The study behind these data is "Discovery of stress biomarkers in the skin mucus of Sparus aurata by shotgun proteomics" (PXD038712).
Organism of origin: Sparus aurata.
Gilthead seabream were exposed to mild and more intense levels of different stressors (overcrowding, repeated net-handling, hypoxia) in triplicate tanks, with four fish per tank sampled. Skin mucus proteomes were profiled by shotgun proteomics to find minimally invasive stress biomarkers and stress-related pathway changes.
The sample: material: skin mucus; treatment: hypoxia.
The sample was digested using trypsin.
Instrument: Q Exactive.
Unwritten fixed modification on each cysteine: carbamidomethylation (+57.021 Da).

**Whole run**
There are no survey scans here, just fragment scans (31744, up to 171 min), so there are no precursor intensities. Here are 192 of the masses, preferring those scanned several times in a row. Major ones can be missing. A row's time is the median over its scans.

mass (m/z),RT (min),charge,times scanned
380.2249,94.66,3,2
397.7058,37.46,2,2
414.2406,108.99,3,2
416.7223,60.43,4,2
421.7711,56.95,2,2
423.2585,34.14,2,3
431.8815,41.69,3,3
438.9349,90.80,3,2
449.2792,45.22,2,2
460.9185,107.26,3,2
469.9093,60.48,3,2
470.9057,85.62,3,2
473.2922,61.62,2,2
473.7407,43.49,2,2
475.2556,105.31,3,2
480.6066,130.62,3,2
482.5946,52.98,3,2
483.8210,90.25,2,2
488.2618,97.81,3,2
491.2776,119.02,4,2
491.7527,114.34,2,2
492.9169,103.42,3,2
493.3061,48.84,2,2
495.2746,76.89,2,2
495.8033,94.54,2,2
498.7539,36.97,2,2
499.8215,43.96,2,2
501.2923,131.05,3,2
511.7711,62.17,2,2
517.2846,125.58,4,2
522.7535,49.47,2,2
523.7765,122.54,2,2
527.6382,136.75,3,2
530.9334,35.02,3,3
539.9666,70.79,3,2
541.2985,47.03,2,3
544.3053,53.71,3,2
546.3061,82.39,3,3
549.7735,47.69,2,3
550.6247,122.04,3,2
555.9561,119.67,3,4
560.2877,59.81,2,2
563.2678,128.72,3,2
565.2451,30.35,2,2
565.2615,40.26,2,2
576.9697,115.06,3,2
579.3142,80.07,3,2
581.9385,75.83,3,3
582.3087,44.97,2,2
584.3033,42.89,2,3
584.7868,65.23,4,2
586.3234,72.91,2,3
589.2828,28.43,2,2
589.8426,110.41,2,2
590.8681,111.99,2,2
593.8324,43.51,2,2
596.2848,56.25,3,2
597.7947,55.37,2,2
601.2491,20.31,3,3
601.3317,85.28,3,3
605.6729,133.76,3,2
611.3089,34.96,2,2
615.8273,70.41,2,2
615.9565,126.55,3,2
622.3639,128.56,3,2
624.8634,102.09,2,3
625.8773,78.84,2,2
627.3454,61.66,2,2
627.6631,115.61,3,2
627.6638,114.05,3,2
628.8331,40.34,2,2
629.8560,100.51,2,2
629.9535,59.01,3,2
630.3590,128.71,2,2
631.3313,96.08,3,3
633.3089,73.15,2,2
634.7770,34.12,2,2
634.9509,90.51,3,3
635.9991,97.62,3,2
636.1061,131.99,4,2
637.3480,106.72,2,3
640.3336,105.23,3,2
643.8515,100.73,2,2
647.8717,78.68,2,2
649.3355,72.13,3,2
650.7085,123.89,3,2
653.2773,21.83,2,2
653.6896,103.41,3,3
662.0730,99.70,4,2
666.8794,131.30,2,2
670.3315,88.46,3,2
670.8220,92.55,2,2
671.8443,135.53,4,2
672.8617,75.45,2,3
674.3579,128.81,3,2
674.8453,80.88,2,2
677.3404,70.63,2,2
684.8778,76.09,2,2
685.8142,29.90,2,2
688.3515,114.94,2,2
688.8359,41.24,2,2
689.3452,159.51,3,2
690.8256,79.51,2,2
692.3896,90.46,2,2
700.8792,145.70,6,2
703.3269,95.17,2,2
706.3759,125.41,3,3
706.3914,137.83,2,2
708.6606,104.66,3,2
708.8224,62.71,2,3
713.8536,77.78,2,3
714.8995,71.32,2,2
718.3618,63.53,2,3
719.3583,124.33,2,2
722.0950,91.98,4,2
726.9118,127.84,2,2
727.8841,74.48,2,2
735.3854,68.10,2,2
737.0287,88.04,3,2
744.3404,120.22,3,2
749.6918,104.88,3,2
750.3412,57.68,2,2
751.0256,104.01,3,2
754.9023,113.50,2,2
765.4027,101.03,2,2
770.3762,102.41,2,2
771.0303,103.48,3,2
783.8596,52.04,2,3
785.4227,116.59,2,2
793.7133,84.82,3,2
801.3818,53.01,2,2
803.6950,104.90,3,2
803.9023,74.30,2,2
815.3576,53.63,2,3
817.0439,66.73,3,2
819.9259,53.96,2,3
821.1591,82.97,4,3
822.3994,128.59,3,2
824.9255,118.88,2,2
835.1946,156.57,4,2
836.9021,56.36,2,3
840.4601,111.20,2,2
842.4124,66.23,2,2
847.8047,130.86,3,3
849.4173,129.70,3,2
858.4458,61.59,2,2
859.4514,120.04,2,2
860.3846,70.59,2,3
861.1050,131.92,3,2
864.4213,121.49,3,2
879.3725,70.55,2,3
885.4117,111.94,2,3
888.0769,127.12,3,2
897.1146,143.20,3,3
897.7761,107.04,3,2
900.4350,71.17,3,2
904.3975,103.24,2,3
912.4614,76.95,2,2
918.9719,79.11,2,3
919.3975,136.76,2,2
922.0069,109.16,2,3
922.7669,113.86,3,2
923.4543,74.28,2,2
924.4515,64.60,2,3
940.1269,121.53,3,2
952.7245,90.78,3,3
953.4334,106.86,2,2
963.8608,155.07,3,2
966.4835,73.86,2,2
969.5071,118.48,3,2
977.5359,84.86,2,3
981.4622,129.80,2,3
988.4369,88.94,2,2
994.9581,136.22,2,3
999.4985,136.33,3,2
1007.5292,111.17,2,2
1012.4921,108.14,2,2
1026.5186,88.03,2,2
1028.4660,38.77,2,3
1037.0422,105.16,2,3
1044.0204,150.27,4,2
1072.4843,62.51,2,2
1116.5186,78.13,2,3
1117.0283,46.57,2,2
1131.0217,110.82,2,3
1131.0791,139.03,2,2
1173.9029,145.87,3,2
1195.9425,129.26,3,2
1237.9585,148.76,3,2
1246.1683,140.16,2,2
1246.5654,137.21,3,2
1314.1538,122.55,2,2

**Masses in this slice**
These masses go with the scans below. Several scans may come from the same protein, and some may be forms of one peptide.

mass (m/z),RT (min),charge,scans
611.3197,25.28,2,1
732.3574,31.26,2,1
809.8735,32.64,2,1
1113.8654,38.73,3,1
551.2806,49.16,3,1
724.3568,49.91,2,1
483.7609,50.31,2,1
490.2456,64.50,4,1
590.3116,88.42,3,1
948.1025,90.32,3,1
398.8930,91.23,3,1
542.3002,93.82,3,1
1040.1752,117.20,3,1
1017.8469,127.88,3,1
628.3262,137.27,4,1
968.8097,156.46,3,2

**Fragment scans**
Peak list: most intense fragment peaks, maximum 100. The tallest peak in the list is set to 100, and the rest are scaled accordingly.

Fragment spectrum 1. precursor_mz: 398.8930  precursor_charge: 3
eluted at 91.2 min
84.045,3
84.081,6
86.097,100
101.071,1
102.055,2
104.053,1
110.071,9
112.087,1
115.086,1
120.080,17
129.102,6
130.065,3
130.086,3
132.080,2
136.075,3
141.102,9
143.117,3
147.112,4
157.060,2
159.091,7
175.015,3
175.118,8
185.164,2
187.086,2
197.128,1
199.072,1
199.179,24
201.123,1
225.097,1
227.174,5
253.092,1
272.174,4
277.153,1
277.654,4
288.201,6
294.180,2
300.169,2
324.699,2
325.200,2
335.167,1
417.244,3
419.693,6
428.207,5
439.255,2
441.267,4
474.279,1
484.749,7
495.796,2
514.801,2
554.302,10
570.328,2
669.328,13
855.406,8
Fragment annotation:
  175.118 y1
  288.201 y2
  417.244 y3
  554.302 y4
  277.654 y4(2+)
  669.328 y5
  335.167 y5(2+)
  855.406 y6
  428.207 y6(2+)
  484.749 y7(2+)
  227.174 b2
  419.693 y6-NH3(2+)
  199.179 a2
  225.097 int. DH-CO
  253.092 int. DH
  272.174 int. LW-CO
  300.169 int. LW
  84.045 imm. E-H2O
  86.097 imm. L/I
  102.055 imm. E
  110.071 imm. H
  112.087 imm. R-NH3
  159.091 imm. W
Peptide matches:
#1 IILWDHELR | 99%
Source protein: Echinoderm microtubule-associated protein-like 4 (LOC115597163, A0A671XS99)

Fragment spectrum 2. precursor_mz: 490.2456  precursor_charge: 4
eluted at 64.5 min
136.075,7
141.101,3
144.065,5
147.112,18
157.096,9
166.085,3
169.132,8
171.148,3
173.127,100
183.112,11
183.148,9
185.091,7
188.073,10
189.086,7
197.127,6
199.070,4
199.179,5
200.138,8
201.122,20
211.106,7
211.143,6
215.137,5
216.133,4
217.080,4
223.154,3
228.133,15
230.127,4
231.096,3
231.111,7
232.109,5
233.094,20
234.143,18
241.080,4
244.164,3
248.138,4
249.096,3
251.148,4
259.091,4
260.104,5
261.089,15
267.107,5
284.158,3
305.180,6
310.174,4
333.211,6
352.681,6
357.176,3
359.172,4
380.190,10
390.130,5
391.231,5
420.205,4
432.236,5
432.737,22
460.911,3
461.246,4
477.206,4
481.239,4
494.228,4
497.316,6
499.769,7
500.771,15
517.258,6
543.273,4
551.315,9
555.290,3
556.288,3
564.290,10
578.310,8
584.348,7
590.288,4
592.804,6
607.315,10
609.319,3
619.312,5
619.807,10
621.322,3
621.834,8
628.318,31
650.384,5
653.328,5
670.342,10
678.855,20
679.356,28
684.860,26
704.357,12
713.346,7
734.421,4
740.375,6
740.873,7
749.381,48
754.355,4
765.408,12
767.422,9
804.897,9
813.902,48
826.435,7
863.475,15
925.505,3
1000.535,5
Fragment annotation:
  147.112 y1
  244.164 y2
  497.316 y4
  584.348 y5
  499.769 y8(2+)
  564.290 y9(2+)
  628.318 y10(2+)
  684.860 y11(2+)
  749.381 y12(2+)
  813.902 y13(2+)
  201.122 b2
  555.290 y9-H2O(2+)
  619.312 y10-H2O(2+)
  619.807 y10-NH3(2+)
  740.375 y12-H2O(2+)
  740.873 y12-NH3(2+)
  804.897 y13-H2O(2+)
  183.112 b2-H2O
  173.127 a2
  390.130 int. MEE
Peptide matches:
#1 SLMEEIQEREESPRPK | 99%
Source protein: Echinoderm microtubule-associated protein-like 4 (LOC115597163, A0A671XS99)
Looks chimeric with: LNLEHIATSSAVSK (3+, m/z 490.60): b2 228.133, y2 234.143, y3 333.211, y6 578.310, b5 607.315, y7 679.356, y9 863.475, y10 1000.535

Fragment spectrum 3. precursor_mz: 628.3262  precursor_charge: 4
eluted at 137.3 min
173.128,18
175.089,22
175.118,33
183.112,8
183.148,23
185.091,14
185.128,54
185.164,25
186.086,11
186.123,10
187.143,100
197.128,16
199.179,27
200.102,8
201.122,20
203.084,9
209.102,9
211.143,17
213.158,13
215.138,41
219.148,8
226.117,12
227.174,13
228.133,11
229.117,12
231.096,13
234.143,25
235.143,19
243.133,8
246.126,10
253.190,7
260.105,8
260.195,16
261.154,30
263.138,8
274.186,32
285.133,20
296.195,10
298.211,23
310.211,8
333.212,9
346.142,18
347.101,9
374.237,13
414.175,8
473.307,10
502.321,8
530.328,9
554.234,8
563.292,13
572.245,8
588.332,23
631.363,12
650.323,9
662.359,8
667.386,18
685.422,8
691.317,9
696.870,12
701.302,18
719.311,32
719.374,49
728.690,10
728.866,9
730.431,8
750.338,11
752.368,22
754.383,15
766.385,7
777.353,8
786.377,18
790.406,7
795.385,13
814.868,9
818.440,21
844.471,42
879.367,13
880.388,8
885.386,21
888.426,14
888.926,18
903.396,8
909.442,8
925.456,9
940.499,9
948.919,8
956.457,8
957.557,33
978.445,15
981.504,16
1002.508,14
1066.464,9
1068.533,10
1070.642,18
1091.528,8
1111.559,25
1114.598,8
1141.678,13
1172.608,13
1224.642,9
Fragment annotation:
  175.118 y1
  530.328 y4
  667.386 y5
  940.499 y7
  1111.559 y9
  1224.642 y10
  956.457 y16(2+)
  215.138 b2
  728.866 b14(2+)
  197.128 b2-H2O
  310.211 b3-H2O
  187.143 a2
Peptide matches:
#1 TLITVAHTDGNYLGNSWHEILR | 90%
Source protein: ARF guanine nucleotide exchange factor 2 (ARFGEF2, A0A671WX18)

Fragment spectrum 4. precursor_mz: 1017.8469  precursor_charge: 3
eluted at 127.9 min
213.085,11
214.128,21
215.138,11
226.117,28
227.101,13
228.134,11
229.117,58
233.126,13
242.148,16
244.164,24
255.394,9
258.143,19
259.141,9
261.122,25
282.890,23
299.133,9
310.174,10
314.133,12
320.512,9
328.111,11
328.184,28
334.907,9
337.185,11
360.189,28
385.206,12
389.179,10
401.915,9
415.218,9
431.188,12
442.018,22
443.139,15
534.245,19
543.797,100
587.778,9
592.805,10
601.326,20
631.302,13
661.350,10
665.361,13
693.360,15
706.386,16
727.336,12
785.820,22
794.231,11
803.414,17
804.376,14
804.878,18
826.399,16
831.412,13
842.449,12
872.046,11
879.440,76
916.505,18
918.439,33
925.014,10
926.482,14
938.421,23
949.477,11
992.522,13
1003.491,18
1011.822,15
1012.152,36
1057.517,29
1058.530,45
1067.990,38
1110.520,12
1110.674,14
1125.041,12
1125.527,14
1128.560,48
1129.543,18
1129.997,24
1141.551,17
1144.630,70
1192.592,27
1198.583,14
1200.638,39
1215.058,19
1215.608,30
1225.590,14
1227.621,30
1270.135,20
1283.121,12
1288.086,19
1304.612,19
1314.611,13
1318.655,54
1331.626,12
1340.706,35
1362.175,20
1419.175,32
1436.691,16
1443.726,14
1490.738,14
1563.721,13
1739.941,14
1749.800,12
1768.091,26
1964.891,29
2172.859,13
Fragment annotation:
  601.326 y5
  831.412 y7
  543.797 y9(2+)
  804.376 y13(2+)
  918.439 y15(2+)
  1067.990 y18(2+)
  1419.175 y24(2+)
  214.128 b2
  803.414 b7
  916.505 b8
  1215.608 b11
  1443.726 b13
  1964.891 b17
  1110.520 b19(2+)
  1225.590 b21(2+)
  592.805 y10-NH3(2+)
  1198.583 b11-NH3
  1011.822 parent-NH3(3+)
  314.133 int. PSE
  804.878 y13(2+) isotope
  1012.152 parent-NH3(3+) isotope
Peptide matches:
#1 GRPITMFIPSDVENYEDVRTELPSER at M+1 | 80%
#2 another sequence or form | 20%
Source protein: Echinoderm microtubule-associated protein-like 4 (LOC115597163, A0A671XS99), if the peptide is right

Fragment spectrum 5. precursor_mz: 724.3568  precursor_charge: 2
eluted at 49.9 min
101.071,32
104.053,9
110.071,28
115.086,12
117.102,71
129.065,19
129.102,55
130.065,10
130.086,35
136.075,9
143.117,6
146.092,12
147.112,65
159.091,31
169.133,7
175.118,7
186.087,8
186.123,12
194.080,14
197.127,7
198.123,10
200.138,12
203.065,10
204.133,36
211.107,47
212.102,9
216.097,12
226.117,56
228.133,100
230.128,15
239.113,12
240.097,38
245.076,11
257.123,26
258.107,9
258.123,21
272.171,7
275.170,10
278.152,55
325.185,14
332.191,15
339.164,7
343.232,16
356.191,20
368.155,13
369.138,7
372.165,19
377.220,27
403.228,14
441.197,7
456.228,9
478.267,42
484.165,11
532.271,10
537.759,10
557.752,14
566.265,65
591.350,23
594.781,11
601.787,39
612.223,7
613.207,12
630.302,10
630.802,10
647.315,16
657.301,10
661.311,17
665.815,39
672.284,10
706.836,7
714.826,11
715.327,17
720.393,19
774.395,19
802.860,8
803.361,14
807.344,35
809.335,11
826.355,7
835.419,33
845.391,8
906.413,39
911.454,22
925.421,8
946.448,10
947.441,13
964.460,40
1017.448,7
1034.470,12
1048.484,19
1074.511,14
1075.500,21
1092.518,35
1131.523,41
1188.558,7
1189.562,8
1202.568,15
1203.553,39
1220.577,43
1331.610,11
Fragment annotation:
  147.112 y1
  278.152 y2
  377.220 y3
  478.267 y4
  591.350 y5
  720.393 y6
  835.419 y7
  964.460 y8
  1092.518 y9
  1220.577 y10
  228.133 b2
  356.191 b3
  129.102 y1-H2O
  130.086 y1-NH3
  946.448 y8-H2O
  947.441 y8-NH3
  1074.511 y9-H2O
  1075.500 y9-NH3
  537.759 y9-H2O(2+)
  1202.568 y10-H2O
  1203.553 y10-NH3
  601.787 y10-H2O(2+)
  1331.610 y11-NH3
  665.815 y11-H2O(2+)
  211.107 b2-NH3
  339.164 b3-NH3
  200.138 a2
  101.071 imm. Q
  104.053 imm. M
Peptide matches:
#1 VQQQEDELTVMK | 99%
Source protein: Echinoderm microtubule-associated protein-like 4 (LOC115597163, A0A671XS99)
Looks chimeric with: SDIPQVCGSCPVK (2+, m/z 723.84): b2 203.065, y3 343.232, y6 647.315, y7 807.344, y8 906.413, y9 1034.470, y10 1131.523

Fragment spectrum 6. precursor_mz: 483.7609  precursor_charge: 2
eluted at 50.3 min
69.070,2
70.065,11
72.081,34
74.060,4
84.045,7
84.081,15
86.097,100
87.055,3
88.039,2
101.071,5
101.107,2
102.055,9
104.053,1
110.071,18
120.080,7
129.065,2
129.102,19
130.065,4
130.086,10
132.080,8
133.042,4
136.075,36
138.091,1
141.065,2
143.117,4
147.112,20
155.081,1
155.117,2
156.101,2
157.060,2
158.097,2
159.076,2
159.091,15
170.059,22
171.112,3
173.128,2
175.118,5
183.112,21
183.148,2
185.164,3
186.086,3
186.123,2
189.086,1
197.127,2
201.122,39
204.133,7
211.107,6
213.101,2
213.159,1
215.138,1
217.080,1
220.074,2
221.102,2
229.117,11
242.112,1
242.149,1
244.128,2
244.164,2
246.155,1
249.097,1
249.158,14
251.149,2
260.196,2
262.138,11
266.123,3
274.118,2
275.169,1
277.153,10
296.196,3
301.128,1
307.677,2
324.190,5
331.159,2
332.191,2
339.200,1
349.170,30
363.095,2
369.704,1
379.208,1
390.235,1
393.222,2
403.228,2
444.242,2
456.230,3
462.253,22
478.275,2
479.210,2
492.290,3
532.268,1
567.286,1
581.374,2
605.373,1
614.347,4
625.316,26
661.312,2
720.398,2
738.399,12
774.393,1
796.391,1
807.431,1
Fragment annotation:
  147.112 y1
  262.138 y2
  349.170 y3
  462.253 y4
  625.316 y5
  738.399 y6
  369.704 y6(2+)
  229.117 b2
  129.102 y1-H2O
  130.086 y1-NH3
  244.128 y2-H2O
  331.159 y3-H2O
  444.242 y4-H2O
  211.107 b2-H2O
  324.190 b3-H2O
  102.055 a1
  201.122 a2
  185.164 int. VI-CO
  213.159 int. VI
  249.158 int. IY-CO
  277.153 int. IY
  390.235 int. IYL
  479.210 int. YLSD
  72.081 imm. V
  84.045 imm. E-H2O
  84.081 imm. K-NH3
  86.097 imm. L/I
  88.039 imm. D
  101.107 imm. K
  136.075 imm. Y
Peptide matches:
#1 EVIYLSDK | 99%
Source protein: Deoxycytidylate deaminase (DCTD, A0A671VX20)
Looks chimeric with: WANYHLEEAGAGK (3+, m/z 482.57): y2 204.133, y3 275.169, y4 332.191, y5 403.228, y6 532.268, y7 661.312, y8 774.393

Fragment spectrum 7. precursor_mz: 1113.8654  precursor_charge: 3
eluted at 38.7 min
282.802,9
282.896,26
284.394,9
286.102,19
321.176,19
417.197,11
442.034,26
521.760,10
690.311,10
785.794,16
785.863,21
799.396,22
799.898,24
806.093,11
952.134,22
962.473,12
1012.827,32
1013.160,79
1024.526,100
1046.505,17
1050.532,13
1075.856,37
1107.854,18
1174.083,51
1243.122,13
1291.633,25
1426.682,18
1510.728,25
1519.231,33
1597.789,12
Fragment annotation:
  321.176 y3
  1046.505 y10
  1597.789 y15
  799.396 y15(2+)
  962.473 y18(2+)
  1174.083 y22(2+)
  1426.682 y27(2+)
  1012.827 y29(3+)
  286.102 b3-H2O
  1107.854 parent-H2O(3+)
  799.898 y15(2+) isotope
  1013.160 y29(3+) isotope
Peptide matches:
#1 DSTPSPSSPHPPQTPQTPQTPQRPAQSADSSK | 60%
#2 another sequence or form | 40%
Source protein: Echinoderm microtubule-associated protein-like 4 (LOC115597163, A0A671XS99), if the peptide is right

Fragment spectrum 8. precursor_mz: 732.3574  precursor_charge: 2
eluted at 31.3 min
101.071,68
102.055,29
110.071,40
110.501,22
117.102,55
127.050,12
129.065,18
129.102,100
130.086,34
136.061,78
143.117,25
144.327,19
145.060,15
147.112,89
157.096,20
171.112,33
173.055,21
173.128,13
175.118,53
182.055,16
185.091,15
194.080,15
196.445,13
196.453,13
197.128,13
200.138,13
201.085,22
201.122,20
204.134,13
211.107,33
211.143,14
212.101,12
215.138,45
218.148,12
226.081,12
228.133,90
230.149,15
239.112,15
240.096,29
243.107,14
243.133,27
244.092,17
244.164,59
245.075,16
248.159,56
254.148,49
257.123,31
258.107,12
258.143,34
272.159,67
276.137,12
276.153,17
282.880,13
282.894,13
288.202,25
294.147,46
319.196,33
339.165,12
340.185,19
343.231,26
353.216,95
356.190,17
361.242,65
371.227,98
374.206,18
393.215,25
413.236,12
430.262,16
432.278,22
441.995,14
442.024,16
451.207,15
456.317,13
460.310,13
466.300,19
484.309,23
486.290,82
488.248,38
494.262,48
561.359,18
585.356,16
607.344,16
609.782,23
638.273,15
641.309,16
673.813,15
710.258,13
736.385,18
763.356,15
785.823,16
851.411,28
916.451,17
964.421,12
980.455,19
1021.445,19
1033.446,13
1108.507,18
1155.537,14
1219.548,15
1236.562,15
Relative to scan 5, the neutral mass is about 16.00 Da heavier. Shared peaks include that scan's b2, b3 and y1. Moved by the same mass: scan 5's y2 to 294.147, y3 to 393.215, y4 to 494.262, y5 to 607.344, y6 to 736.385.
Fragment annotation:
  147.112 y1
  294.147 y2
  393.215 y3
  494.262 y4
  607.344 y5
  736.385 y6
  851.411 y7
  980.455 y8
  1108.507 y9
  1236.562 y10
  228.133 b2
  356.190 b3
  129.102 y1-H2O
  130.086 y1-NH3
  230.149 y2-CH4SO
  276.137 y2-H2O
  430.262 y4-CH4SO
  916.451 y8-CH4SO
  1219.548 y10-NH3
  609.782 y10-H2O(2+)
  673.813 y11-H2O(2+)
  211.107 b2-NH3
  339.165 b3-NH3
  200.138 a2
  101.071 imm. Q
  102.055 imm. E
Peptide matches:
#1 VQQQEDELTVM(ox)K | 99%
Source protein: Echinoderm microtubule-associated protein-like 4 (LOC115597163, A0A671XS99)

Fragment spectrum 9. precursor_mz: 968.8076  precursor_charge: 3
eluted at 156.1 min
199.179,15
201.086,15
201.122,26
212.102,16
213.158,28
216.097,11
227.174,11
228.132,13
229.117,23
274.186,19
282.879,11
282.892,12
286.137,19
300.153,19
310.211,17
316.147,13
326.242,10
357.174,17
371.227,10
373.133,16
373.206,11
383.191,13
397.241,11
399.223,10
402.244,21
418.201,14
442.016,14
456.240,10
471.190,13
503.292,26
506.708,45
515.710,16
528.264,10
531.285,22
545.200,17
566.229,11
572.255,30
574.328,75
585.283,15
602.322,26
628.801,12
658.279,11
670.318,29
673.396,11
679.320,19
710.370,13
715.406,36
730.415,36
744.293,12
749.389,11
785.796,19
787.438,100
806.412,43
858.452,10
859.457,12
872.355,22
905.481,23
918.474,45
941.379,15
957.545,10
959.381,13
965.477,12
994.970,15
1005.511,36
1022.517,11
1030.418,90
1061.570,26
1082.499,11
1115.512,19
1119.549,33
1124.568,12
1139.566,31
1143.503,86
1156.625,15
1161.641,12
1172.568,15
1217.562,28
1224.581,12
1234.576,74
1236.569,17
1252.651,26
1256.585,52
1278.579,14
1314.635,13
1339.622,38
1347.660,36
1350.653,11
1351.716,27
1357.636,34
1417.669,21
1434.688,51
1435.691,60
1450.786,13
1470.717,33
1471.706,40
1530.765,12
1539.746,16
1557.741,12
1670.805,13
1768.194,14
Fragment annotation: none
Peptide matches: unidentified

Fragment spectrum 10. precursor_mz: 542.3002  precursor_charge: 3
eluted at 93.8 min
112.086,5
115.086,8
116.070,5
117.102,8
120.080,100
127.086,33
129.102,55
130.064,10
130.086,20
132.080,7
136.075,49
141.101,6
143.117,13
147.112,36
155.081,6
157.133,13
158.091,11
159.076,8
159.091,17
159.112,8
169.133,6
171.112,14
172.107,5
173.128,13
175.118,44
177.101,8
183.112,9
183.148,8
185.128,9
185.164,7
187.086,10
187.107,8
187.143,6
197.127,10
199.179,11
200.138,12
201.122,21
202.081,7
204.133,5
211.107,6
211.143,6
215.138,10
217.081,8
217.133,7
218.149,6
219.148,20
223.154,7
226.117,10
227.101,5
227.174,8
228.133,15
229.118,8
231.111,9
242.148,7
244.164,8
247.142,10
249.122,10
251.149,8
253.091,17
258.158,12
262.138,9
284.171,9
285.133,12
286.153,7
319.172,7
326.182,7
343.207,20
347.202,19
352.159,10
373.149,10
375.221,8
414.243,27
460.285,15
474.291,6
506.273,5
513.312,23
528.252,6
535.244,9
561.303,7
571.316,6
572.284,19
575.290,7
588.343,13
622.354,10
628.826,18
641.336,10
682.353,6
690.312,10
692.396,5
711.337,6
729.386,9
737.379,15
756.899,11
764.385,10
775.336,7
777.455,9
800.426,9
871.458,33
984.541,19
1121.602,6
Fragment annotation:
  175.118 y1
  343.207 y3
  172.107 y3(2+)
  414.243 y4
  513.312 y5
  729.386 y7
  800.426 y8
  871.458 y9
  984.541 y10
  1121.602 y11
  561.303 y11(2+)
  171.112 b2
  641.336 b6
  158.091 y1-NH3
  326.182 y3-NH3
  143.117 a2
  112.086 imm. R-NH3
  120.080 imm. F
Peptide matches:
#1 IGSVFHIAASEVAPAR | 99%
Source protein: ARF guanine nucleotide exchange factor 2 (ARFGEF2, A0A671WX18)

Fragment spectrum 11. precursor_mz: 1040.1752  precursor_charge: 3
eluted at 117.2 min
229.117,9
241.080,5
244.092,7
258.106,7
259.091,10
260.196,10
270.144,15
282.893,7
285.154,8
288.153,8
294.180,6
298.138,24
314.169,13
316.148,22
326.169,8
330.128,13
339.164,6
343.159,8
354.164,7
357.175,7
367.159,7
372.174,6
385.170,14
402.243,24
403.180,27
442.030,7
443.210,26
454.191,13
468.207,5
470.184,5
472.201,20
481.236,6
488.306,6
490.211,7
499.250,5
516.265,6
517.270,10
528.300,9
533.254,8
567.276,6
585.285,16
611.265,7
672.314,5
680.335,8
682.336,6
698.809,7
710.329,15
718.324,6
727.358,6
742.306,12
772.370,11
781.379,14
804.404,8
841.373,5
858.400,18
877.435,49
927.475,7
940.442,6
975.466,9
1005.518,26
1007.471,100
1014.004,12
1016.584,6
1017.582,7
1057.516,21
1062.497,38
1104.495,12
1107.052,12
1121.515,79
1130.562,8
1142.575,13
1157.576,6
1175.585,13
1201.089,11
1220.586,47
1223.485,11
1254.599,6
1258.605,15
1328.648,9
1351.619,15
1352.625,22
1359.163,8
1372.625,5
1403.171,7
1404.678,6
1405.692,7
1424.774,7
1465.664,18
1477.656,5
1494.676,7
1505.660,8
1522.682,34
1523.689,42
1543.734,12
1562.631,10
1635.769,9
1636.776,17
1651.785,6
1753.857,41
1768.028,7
Fragment annotation:
  260.196 y2
  488.306 y4
  1005.518 y8
  1142.575 y9
  1328.648 y11
  1543.734 y13
  772.370 y13(2+)
  1753.857 y15
  877.435 y15(2+)
  1014.004 y18(2+)
  1057.516 y19(2+)
  1107.052 y20(2+)
  1157.576 y21(2+)
  1201.089 y22(2+)
  1258.605 y23(2+)
  316.148 b3
  403.180 b4
  490.211 b5
  718.324 b7
  298.138 b3-H2O
  385.170 b4-H2O
  472.201 b5-H2O
  585.285 b6-H2O
  288.153 a3
Peptide matches:
#1 DSISSLDSTVSSSVPISQADHPEQYEVIK | 99%
Source protein: ARF guanine nucleotide exchange factor 2 (ARFGEF2, A0A671WX18)
Looks chimeric with: IAEELGNMVNPETYDNIR (2+, m/z 1039.50): b3 314.169, y3 402.243, b4 443.210, y4 517.270, y5 680.335, b7 727.358, y6 781.379, b8 858.400, y8 1007.471, y9 1121.515, y10 1220.586, y11 1351.619, y12 1465.664, y13 1522.682, y14 1635.769

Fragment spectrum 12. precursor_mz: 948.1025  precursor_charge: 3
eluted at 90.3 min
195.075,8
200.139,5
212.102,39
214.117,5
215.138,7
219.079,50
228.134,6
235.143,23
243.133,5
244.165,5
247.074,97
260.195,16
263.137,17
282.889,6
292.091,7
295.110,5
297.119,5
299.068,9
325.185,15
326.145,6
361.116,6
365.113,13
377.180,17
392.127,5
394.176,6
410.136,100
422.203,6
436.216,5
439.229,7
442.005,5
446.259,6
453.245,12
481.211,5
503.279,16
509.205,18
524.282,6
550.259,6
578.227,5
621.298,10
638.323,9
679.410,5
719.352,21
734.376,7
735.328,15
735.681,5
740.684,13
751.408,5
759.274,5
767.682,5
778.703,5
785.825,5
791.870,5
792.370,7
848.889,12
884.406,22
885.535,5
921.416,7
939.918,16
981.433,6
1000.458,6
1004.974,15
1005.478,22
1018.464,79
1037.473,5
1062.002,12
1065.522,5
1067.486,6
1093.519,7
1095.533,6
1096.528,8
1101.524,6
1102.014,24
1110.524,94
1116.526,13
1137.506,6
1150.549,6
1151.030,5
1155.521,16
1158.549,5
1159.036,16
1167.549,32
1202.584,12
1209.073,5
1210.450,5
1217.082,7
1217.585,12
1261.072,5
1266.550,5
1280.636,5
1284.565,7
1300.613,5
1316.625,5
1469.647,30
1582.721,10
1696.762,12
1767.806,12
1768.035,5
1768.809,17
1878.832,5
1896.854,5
Fragment annotation:
  260.195 y2
  446.259 y4
  503.279 y5
  719.352 y7
  921.416 y9
  1018.464 y10
  1155.521 y11
  1284.565 y12
  1469.647 y14
  735.328 y14(2+)
  1582.721 y15
  791.870 y15(2+)
  1696.762 y16
  848.889 y16(2+)
  1767.806 y17
  884.406 y17(2+)
  1062.002 y20(2+)
  1110.524 y21(2+)
  1167.549 y22(2+)
  1217.082 y23(2+)
  247.074 b2
  410.136 b3
  509.205 b4
  1000.458 y10-H2O
  1137.506 y11-H2O
  1266.550 y12-H2O
  1878.832 y18-NH3
  939.918 y18-NH3(2+)
  1101.524 y21-H2O(2+)
  1102.014 y21-NH3(2+)
  1158.549 y22-H2O(2+)
  1159.036 y22-NH3(2+)
  392.127 b3-H2O
  219.079 a2
  481.211 a4
  200.139 int. NL-CO
  212.102 int. NP
  214.117 int. VN
  215.138 int. EL-CO
  228.134 int. NL
  235.143 int. YV-CO
  243.133 int. EL
  263.137 int. YV
  295.110 int. MY
  325.185 int. PNL
  326.145 int. NPN
  377.180 int. YVN
  394.176 int. MYV
  439.229 int. NPNL
  453.245 int. PNLQ
  524.282 int. PNLQA
  638.323 int. PNLQAN
  792.370 y15(2+) isotope
  1217.585 y23(2+) isotope
  1768.809 y17 isotope
Peptide matches:
#1 DMYVNPNLQANLGQEHPSDSEGGELK | 99%
Source protein: ARF guanine nucleotide exchange factor 2 (ARFGEF2, A0A671WX18)

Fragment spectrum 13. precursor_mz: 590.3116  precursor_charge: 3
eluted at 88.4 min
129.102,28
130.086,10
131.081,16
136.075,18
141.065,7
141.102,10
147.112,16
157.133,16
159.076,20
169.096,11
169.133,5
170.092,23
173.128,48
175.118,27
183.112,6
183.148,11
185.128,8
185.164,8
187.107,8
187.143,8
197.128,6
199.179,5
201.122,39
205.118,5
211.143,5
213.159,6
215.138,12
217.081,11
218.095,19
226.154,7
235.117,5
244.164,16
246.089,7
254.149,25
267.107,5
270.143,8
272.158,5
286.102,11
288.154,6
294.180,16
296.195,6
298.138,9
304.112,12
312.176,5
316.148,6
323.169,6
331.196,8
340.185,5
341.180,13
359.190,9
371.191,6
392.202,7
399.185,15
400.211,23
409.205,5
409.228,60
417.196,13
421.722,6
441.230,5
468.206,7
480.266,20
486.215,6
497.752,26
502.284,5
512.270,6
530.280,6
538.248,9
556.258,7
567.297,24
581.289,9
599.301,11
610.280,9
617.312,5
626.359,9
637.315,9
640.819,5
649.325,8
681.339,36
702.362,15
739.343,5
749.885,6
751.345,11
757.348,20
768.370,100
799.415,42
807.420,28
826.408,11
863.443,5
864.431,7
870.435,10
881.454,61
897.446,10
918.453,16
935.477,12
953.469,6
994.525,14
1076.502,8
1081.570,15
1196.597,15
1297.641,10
Fragment annotation:
  175.118 y1
  312.176 y2
  409.228 y3
  205.118 y3(2+)
  480.266 y4
  567.297 y5
  681.339 y6
  768.370 y7
  881.454 y8
  441.230 y8(2+)
  1081.570 y10
  1196.597 y11
  1297.641 y12
  649.325 y12(2+)
  159.076 b2
  272.158 b3
  359.190 b4
  392.202 y3-NH3
  751.345 y7-NH3
  863.443 y8-H2O
  864.431 y8-NH3
  141.065 b2-H2O
  254.149 b3-H2O
  341.180 b4-H2O
  131.081 a2
  244.164 a3
  331.196 a4
  270.143 int. SLS-H2O
  286.102 int. TDS-H2O
  288.154 int. SLS
  298.138 int. DSL-H2O
  304.112 int. TDS
  316.148 int. DSL
  417.196 int. SLTD
Peptide matches:
#1 ASLSLTDSLLSNSAPHR | 99%
Source protein: Echinoderm microtubule-associated protein-like 4 (LOC115597163, A0A671XS99)
Looks chimeric with: NMQGLVEDFK (2+, m/z 590.79): y1 147.112, b2 246.089, y2 294.180, y3 409.205, y4 538.248, y5 637.315, y7 807.420, y8 935.477

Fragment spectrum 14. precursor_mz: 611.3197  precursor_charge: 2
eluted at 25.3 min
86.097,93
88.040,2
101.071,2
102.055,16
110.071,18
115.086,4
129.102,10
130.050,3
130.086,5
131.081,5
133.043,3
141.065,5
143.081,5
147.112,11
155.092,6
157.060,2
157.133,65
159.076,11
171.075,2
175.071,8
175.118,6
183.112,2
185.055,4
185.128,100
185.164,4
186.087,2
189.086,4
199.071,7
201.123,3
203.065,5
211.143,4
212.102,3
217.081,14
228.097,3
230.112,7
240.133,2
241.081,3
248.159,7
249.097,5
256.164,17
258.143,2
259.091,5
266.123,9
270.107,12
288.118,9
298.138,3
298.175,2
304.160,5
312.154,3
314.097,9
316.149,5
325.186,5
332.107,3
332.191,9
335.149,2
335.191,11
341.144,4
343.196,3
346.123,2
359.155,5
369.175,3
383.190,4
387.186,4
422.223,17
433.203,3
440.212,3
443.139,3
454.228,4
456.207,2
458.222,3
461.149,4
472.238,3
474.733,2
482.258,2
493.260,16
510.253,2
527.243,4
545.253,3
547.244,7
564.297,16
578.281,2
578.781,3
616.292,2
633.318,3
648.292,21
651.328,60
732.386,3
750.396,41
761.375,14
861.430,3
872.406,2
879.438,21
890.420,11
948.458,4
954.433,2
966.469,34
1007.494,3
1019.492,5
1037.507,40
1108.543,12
Fragment annotation:
  147.112 y1
  248.159 y2
  335.191 y3
  422.223 y4
  493.260 y5
  564.297 y6
  651.328 y7
  750.396 y8
  879.438 y9
  966.469 y10
  1037.507 y11
  1108.543 y12
  185.128 b2
  256.164 b3
  343.196 b4
  472.238 b5
  129.102 y1-H2O
  130.086 y1-NH3
  633.318 y7-H2O
  732.386 y8-H2O
  861.430 y9-H2O
  948.458 y10-H2O
  474.733 y10-H2O(2+)
  1019.492 y11-H2O
  510.253 y11-H2O(2+)
  325.186 b4-H2O
  454.228 b5-H2O
  157.133 a2
  115.086 int. AA-CO
  131.081 int. AS-CO
  141.065 int. AS-H2O
  143.081 int. AA
  157.060 int. SS-H2O
  159.076 int. AS
  171.075 int. ST-H2O
  175.071 int. SS
  189.086 int. ST
  199.071 int. SE-H2O
  212.102 int. AAS-H2O
  217.081 int. SE
  230.112 int. AAS
  240.133 int. VSA-H2O
  258.143 int. VSA
  270.107 int. ASE-H2O
  288.118 int. ASE
  298.138 int. SEV-H2O
  316.149 int. SEV
  359.155 int. AASE
  387.186 int. ASEV
  86.097 imm. L/I
  102.055 imm. E
Peptide matches:
#1 LAASEVSAASSTK | 99%
Source protein: Echinoderm microtubule-associated protein-like 4 (LOC115597163, A0A671XS99)
Looks chimeric with: DSEELTNEER (2+, m/z 611.27): y1 175.118, b2 203.065, y2 304.160, b3 332.107, y3 433.203, b4 461.149, y4 547.244, y5 648.292, y6 761.375, y7 890.420

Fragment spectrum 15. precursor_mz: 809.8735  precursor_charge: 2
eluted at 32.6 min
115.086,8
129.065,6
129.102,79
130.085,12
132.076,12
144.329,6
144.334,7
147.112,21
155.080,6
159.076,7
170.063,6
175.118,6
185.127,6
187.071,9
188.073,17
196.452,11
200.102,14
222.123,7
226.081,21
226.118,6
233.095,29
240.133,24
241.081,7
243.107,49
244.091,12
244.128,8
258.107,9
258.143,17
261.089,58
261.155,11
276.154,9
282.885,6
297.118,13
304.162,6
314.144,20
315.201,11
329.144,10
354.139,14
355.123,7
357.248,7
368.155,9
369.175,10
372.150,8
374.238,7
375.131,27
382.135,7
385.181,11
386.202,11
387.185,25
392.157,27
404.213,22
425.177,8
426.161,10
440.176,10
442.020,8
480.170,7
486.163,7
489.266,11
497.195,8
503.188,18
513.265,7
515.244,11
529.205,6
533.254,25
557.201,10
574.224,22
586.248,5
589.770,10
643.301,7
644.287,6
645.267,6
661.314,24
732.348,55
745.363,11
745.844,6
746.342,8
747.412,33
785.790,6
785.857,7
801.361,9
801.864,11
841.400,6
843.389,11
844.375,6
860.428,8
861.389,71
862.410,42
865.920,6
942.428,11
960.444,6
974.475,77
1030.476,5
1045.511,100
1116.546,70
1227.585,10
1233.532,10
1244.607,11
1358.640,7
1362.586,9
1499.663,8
Fragment annotation:
  147.112 y1
  276.154 y2
  404.213 y3
  533.254 y4
  661.314 y5
  732.348 y6
  861.389 y7
  974.475 y8
  1045.511 y9
  1116.546 y10
  1244.607 y11
  1358.640 y12
  261.089 b2
  375.131 b3
  503.188 b4
  574.224 b5
  645.267 b6
  129.102 y1-H2O
  130.085 y1-NH3
  258.143 y2-H2O
  386.202 y3-H2O
  387.185 y3-NH3
  515.244 y4-H2O
  643.301 y5-H2O
  644.287 y5-NH3
  843.389 y7-H2O
  1227.585 y11-NH3
  486.163 b4-NH3
  557.201 b5-NH3
  233.095 a2
  801.361 parent-NH3(2+)
  185.127 int. AL
  200.102 int. QA
  226.081 int. EN-H2O
  243.107 int. NQ
  244.091 int. EN
  258.107 int. QE
  314.144 int. NQA
  329.144 int. EAQ
  354.139 int. ENQ-H2O
  372.150 int. ENQ
  385.181 int. NQAA
  801.864 parent-NH3(2+) isotope
Peptide matches:
#1 MENQAALEAQEQEK | 99%
Source protein: ARF guanine nucleotide exchange factor 2 (ARFGEF2, A0A671WX18)

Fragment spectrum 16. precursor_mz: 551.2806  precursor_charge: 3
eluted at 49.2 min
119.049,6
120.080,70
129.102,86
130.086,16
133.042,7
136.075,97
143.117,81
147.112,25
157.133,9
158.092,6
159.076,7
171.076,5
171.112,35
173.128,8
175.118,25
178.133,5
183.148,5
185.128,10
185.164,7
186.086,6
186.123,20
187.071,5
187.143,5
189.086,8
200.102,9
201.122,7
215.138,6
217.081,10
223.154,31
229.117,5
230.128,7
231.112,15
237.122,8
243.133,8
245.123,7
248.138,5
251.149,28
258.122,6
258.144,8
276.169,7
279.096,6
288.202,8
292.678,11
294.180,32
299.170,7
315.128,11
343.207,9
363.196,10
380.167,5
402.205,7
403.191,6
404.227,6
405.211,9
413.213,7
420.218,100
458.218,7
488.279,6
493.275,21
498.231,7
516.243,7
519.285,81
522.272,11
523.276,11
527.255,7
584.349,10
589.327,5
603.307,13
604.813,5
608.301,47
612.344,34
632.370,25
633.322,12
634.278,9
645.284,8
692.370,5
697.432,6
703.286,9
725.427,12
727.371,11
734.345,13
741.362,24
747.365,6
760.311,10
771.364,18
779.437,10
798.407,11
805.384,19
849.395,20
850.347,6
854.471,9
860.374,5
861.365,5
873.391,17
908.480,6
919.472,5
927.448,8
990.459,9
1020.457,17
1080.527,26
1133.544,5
Fragment annotation:
  175.118 y1
  363.196 y3
  420.218 y4
  519.285 y5
  632.370 y6
  779.437 y7
  908.480 y8
  1080.527 y10
  604.813 y11(2+)
  633.322 y12(2+)
  741.362 y14(2+)
  171.112 b2
  258.144 b3
  873.391 b9
  1020.457 b10
  1133.544 b11
  158.092 y1-NH3
  245.123 y2-NH3
  402.205 y4-H2O
  403.191 y4-NH3
  608.301 b12-NH3(2+)
  143.117 a2
  159.076 int. GT
  171.076 int. TS-H2O
  186.123 int. GK
  187.071 int. EG
  189.086 int. TS
  217.081 int. SE
  120.080 imm. F
Peptide matches:
#1 AVSEGKGDEFLVGTSR | 99%
Source protein: Echinoderm microtubule-associated protein-like 4 (LOC115597163, A0A671XS99)

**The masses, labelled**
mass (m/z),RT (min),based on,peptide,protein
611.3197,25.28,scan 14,LAASEVSAASSTK,Echinoderm microtubule-associated protein-like 4 (A0A671XS99)
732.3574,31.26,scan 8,VQQQEDELTVM(ox)K,Echinoderm microtubule-associated protein-like 4 (A0A671XS99)
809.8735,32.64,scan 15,MENQAALEAQEQEK,ARFGEF2
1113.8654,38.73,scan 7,DSTPSPSSPHPPQTPQTPQTPQRPAQSADSSK (uncertain),"Echinoderm microtubule-associated protein-like 4 (A0A671XS99), if the peptide is right"
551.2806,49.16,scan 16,AVSEGKGDEFLVGTSR,Echinoderm microtubule-associated protein-like 4 (A0A671XS99)
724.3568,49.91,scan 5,VQQQEDELTVMK,Echinoderm microtubule-associated protein-like 4 (A0A671XS99)
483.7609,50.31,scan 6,EVIYLSDK,DCTD
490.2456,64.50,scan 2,SLMEEIQEREESPRPK,Echinoderm microtubule-associated protein-like 4 (A0A671XS99)
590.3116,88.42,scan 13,ASLSLTDSLLSNSAPHR,Echinoderm microtubule-associated protein-like 4 (A0A671XS99)
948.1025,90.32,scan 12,DMYVNPNLQANLGQEHPSDSEGGELK,ARFGEF2
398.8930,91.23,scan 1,IILWDHELR,Echinoderm microtubule-associated protein-like 4 (A0A671XS99)
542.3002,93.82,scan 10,IGSVFHIAASEVAPAR,ARFGEF2
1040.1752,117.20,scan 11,DSISSLDSTVSSSVPISQADHPEQYEVIK,ARFGEF2
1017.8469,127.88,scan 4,GRPITMFIPSDVENYEDVRTELPSER at M+1 (uncertain),"Echinoderm microtubule-associated protein-like 4 (A0A671XS99), if the peptide is right"
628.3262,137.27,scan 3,TLITVAHTDGNYLGNSWHEILR,ARFGEF2
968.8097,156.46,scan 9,no label,-

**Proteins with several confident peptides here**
- Scans 1, 2, 5, 8, 13, 14 and 16: 6 peptides of Echinoderm microtubule-associated protein-like 4 (LOC115597163, A0A671XS99). These scans cover residues 31-42, 52-64, 124-139, 555-563, 579-594 and 890-906 of its 997 residues. Scans 4 and 7 may belong here too.
- Scans 3, 10, 11, 12 and 15: 5 peptides of ARF guanine nucleotide exchange factor 2 (ARFGEF2, A0A671WX18). These scans cover residues 214-227, 640-665, 675-703, 1035-1056 and 1827-1842 of its 1846 residues.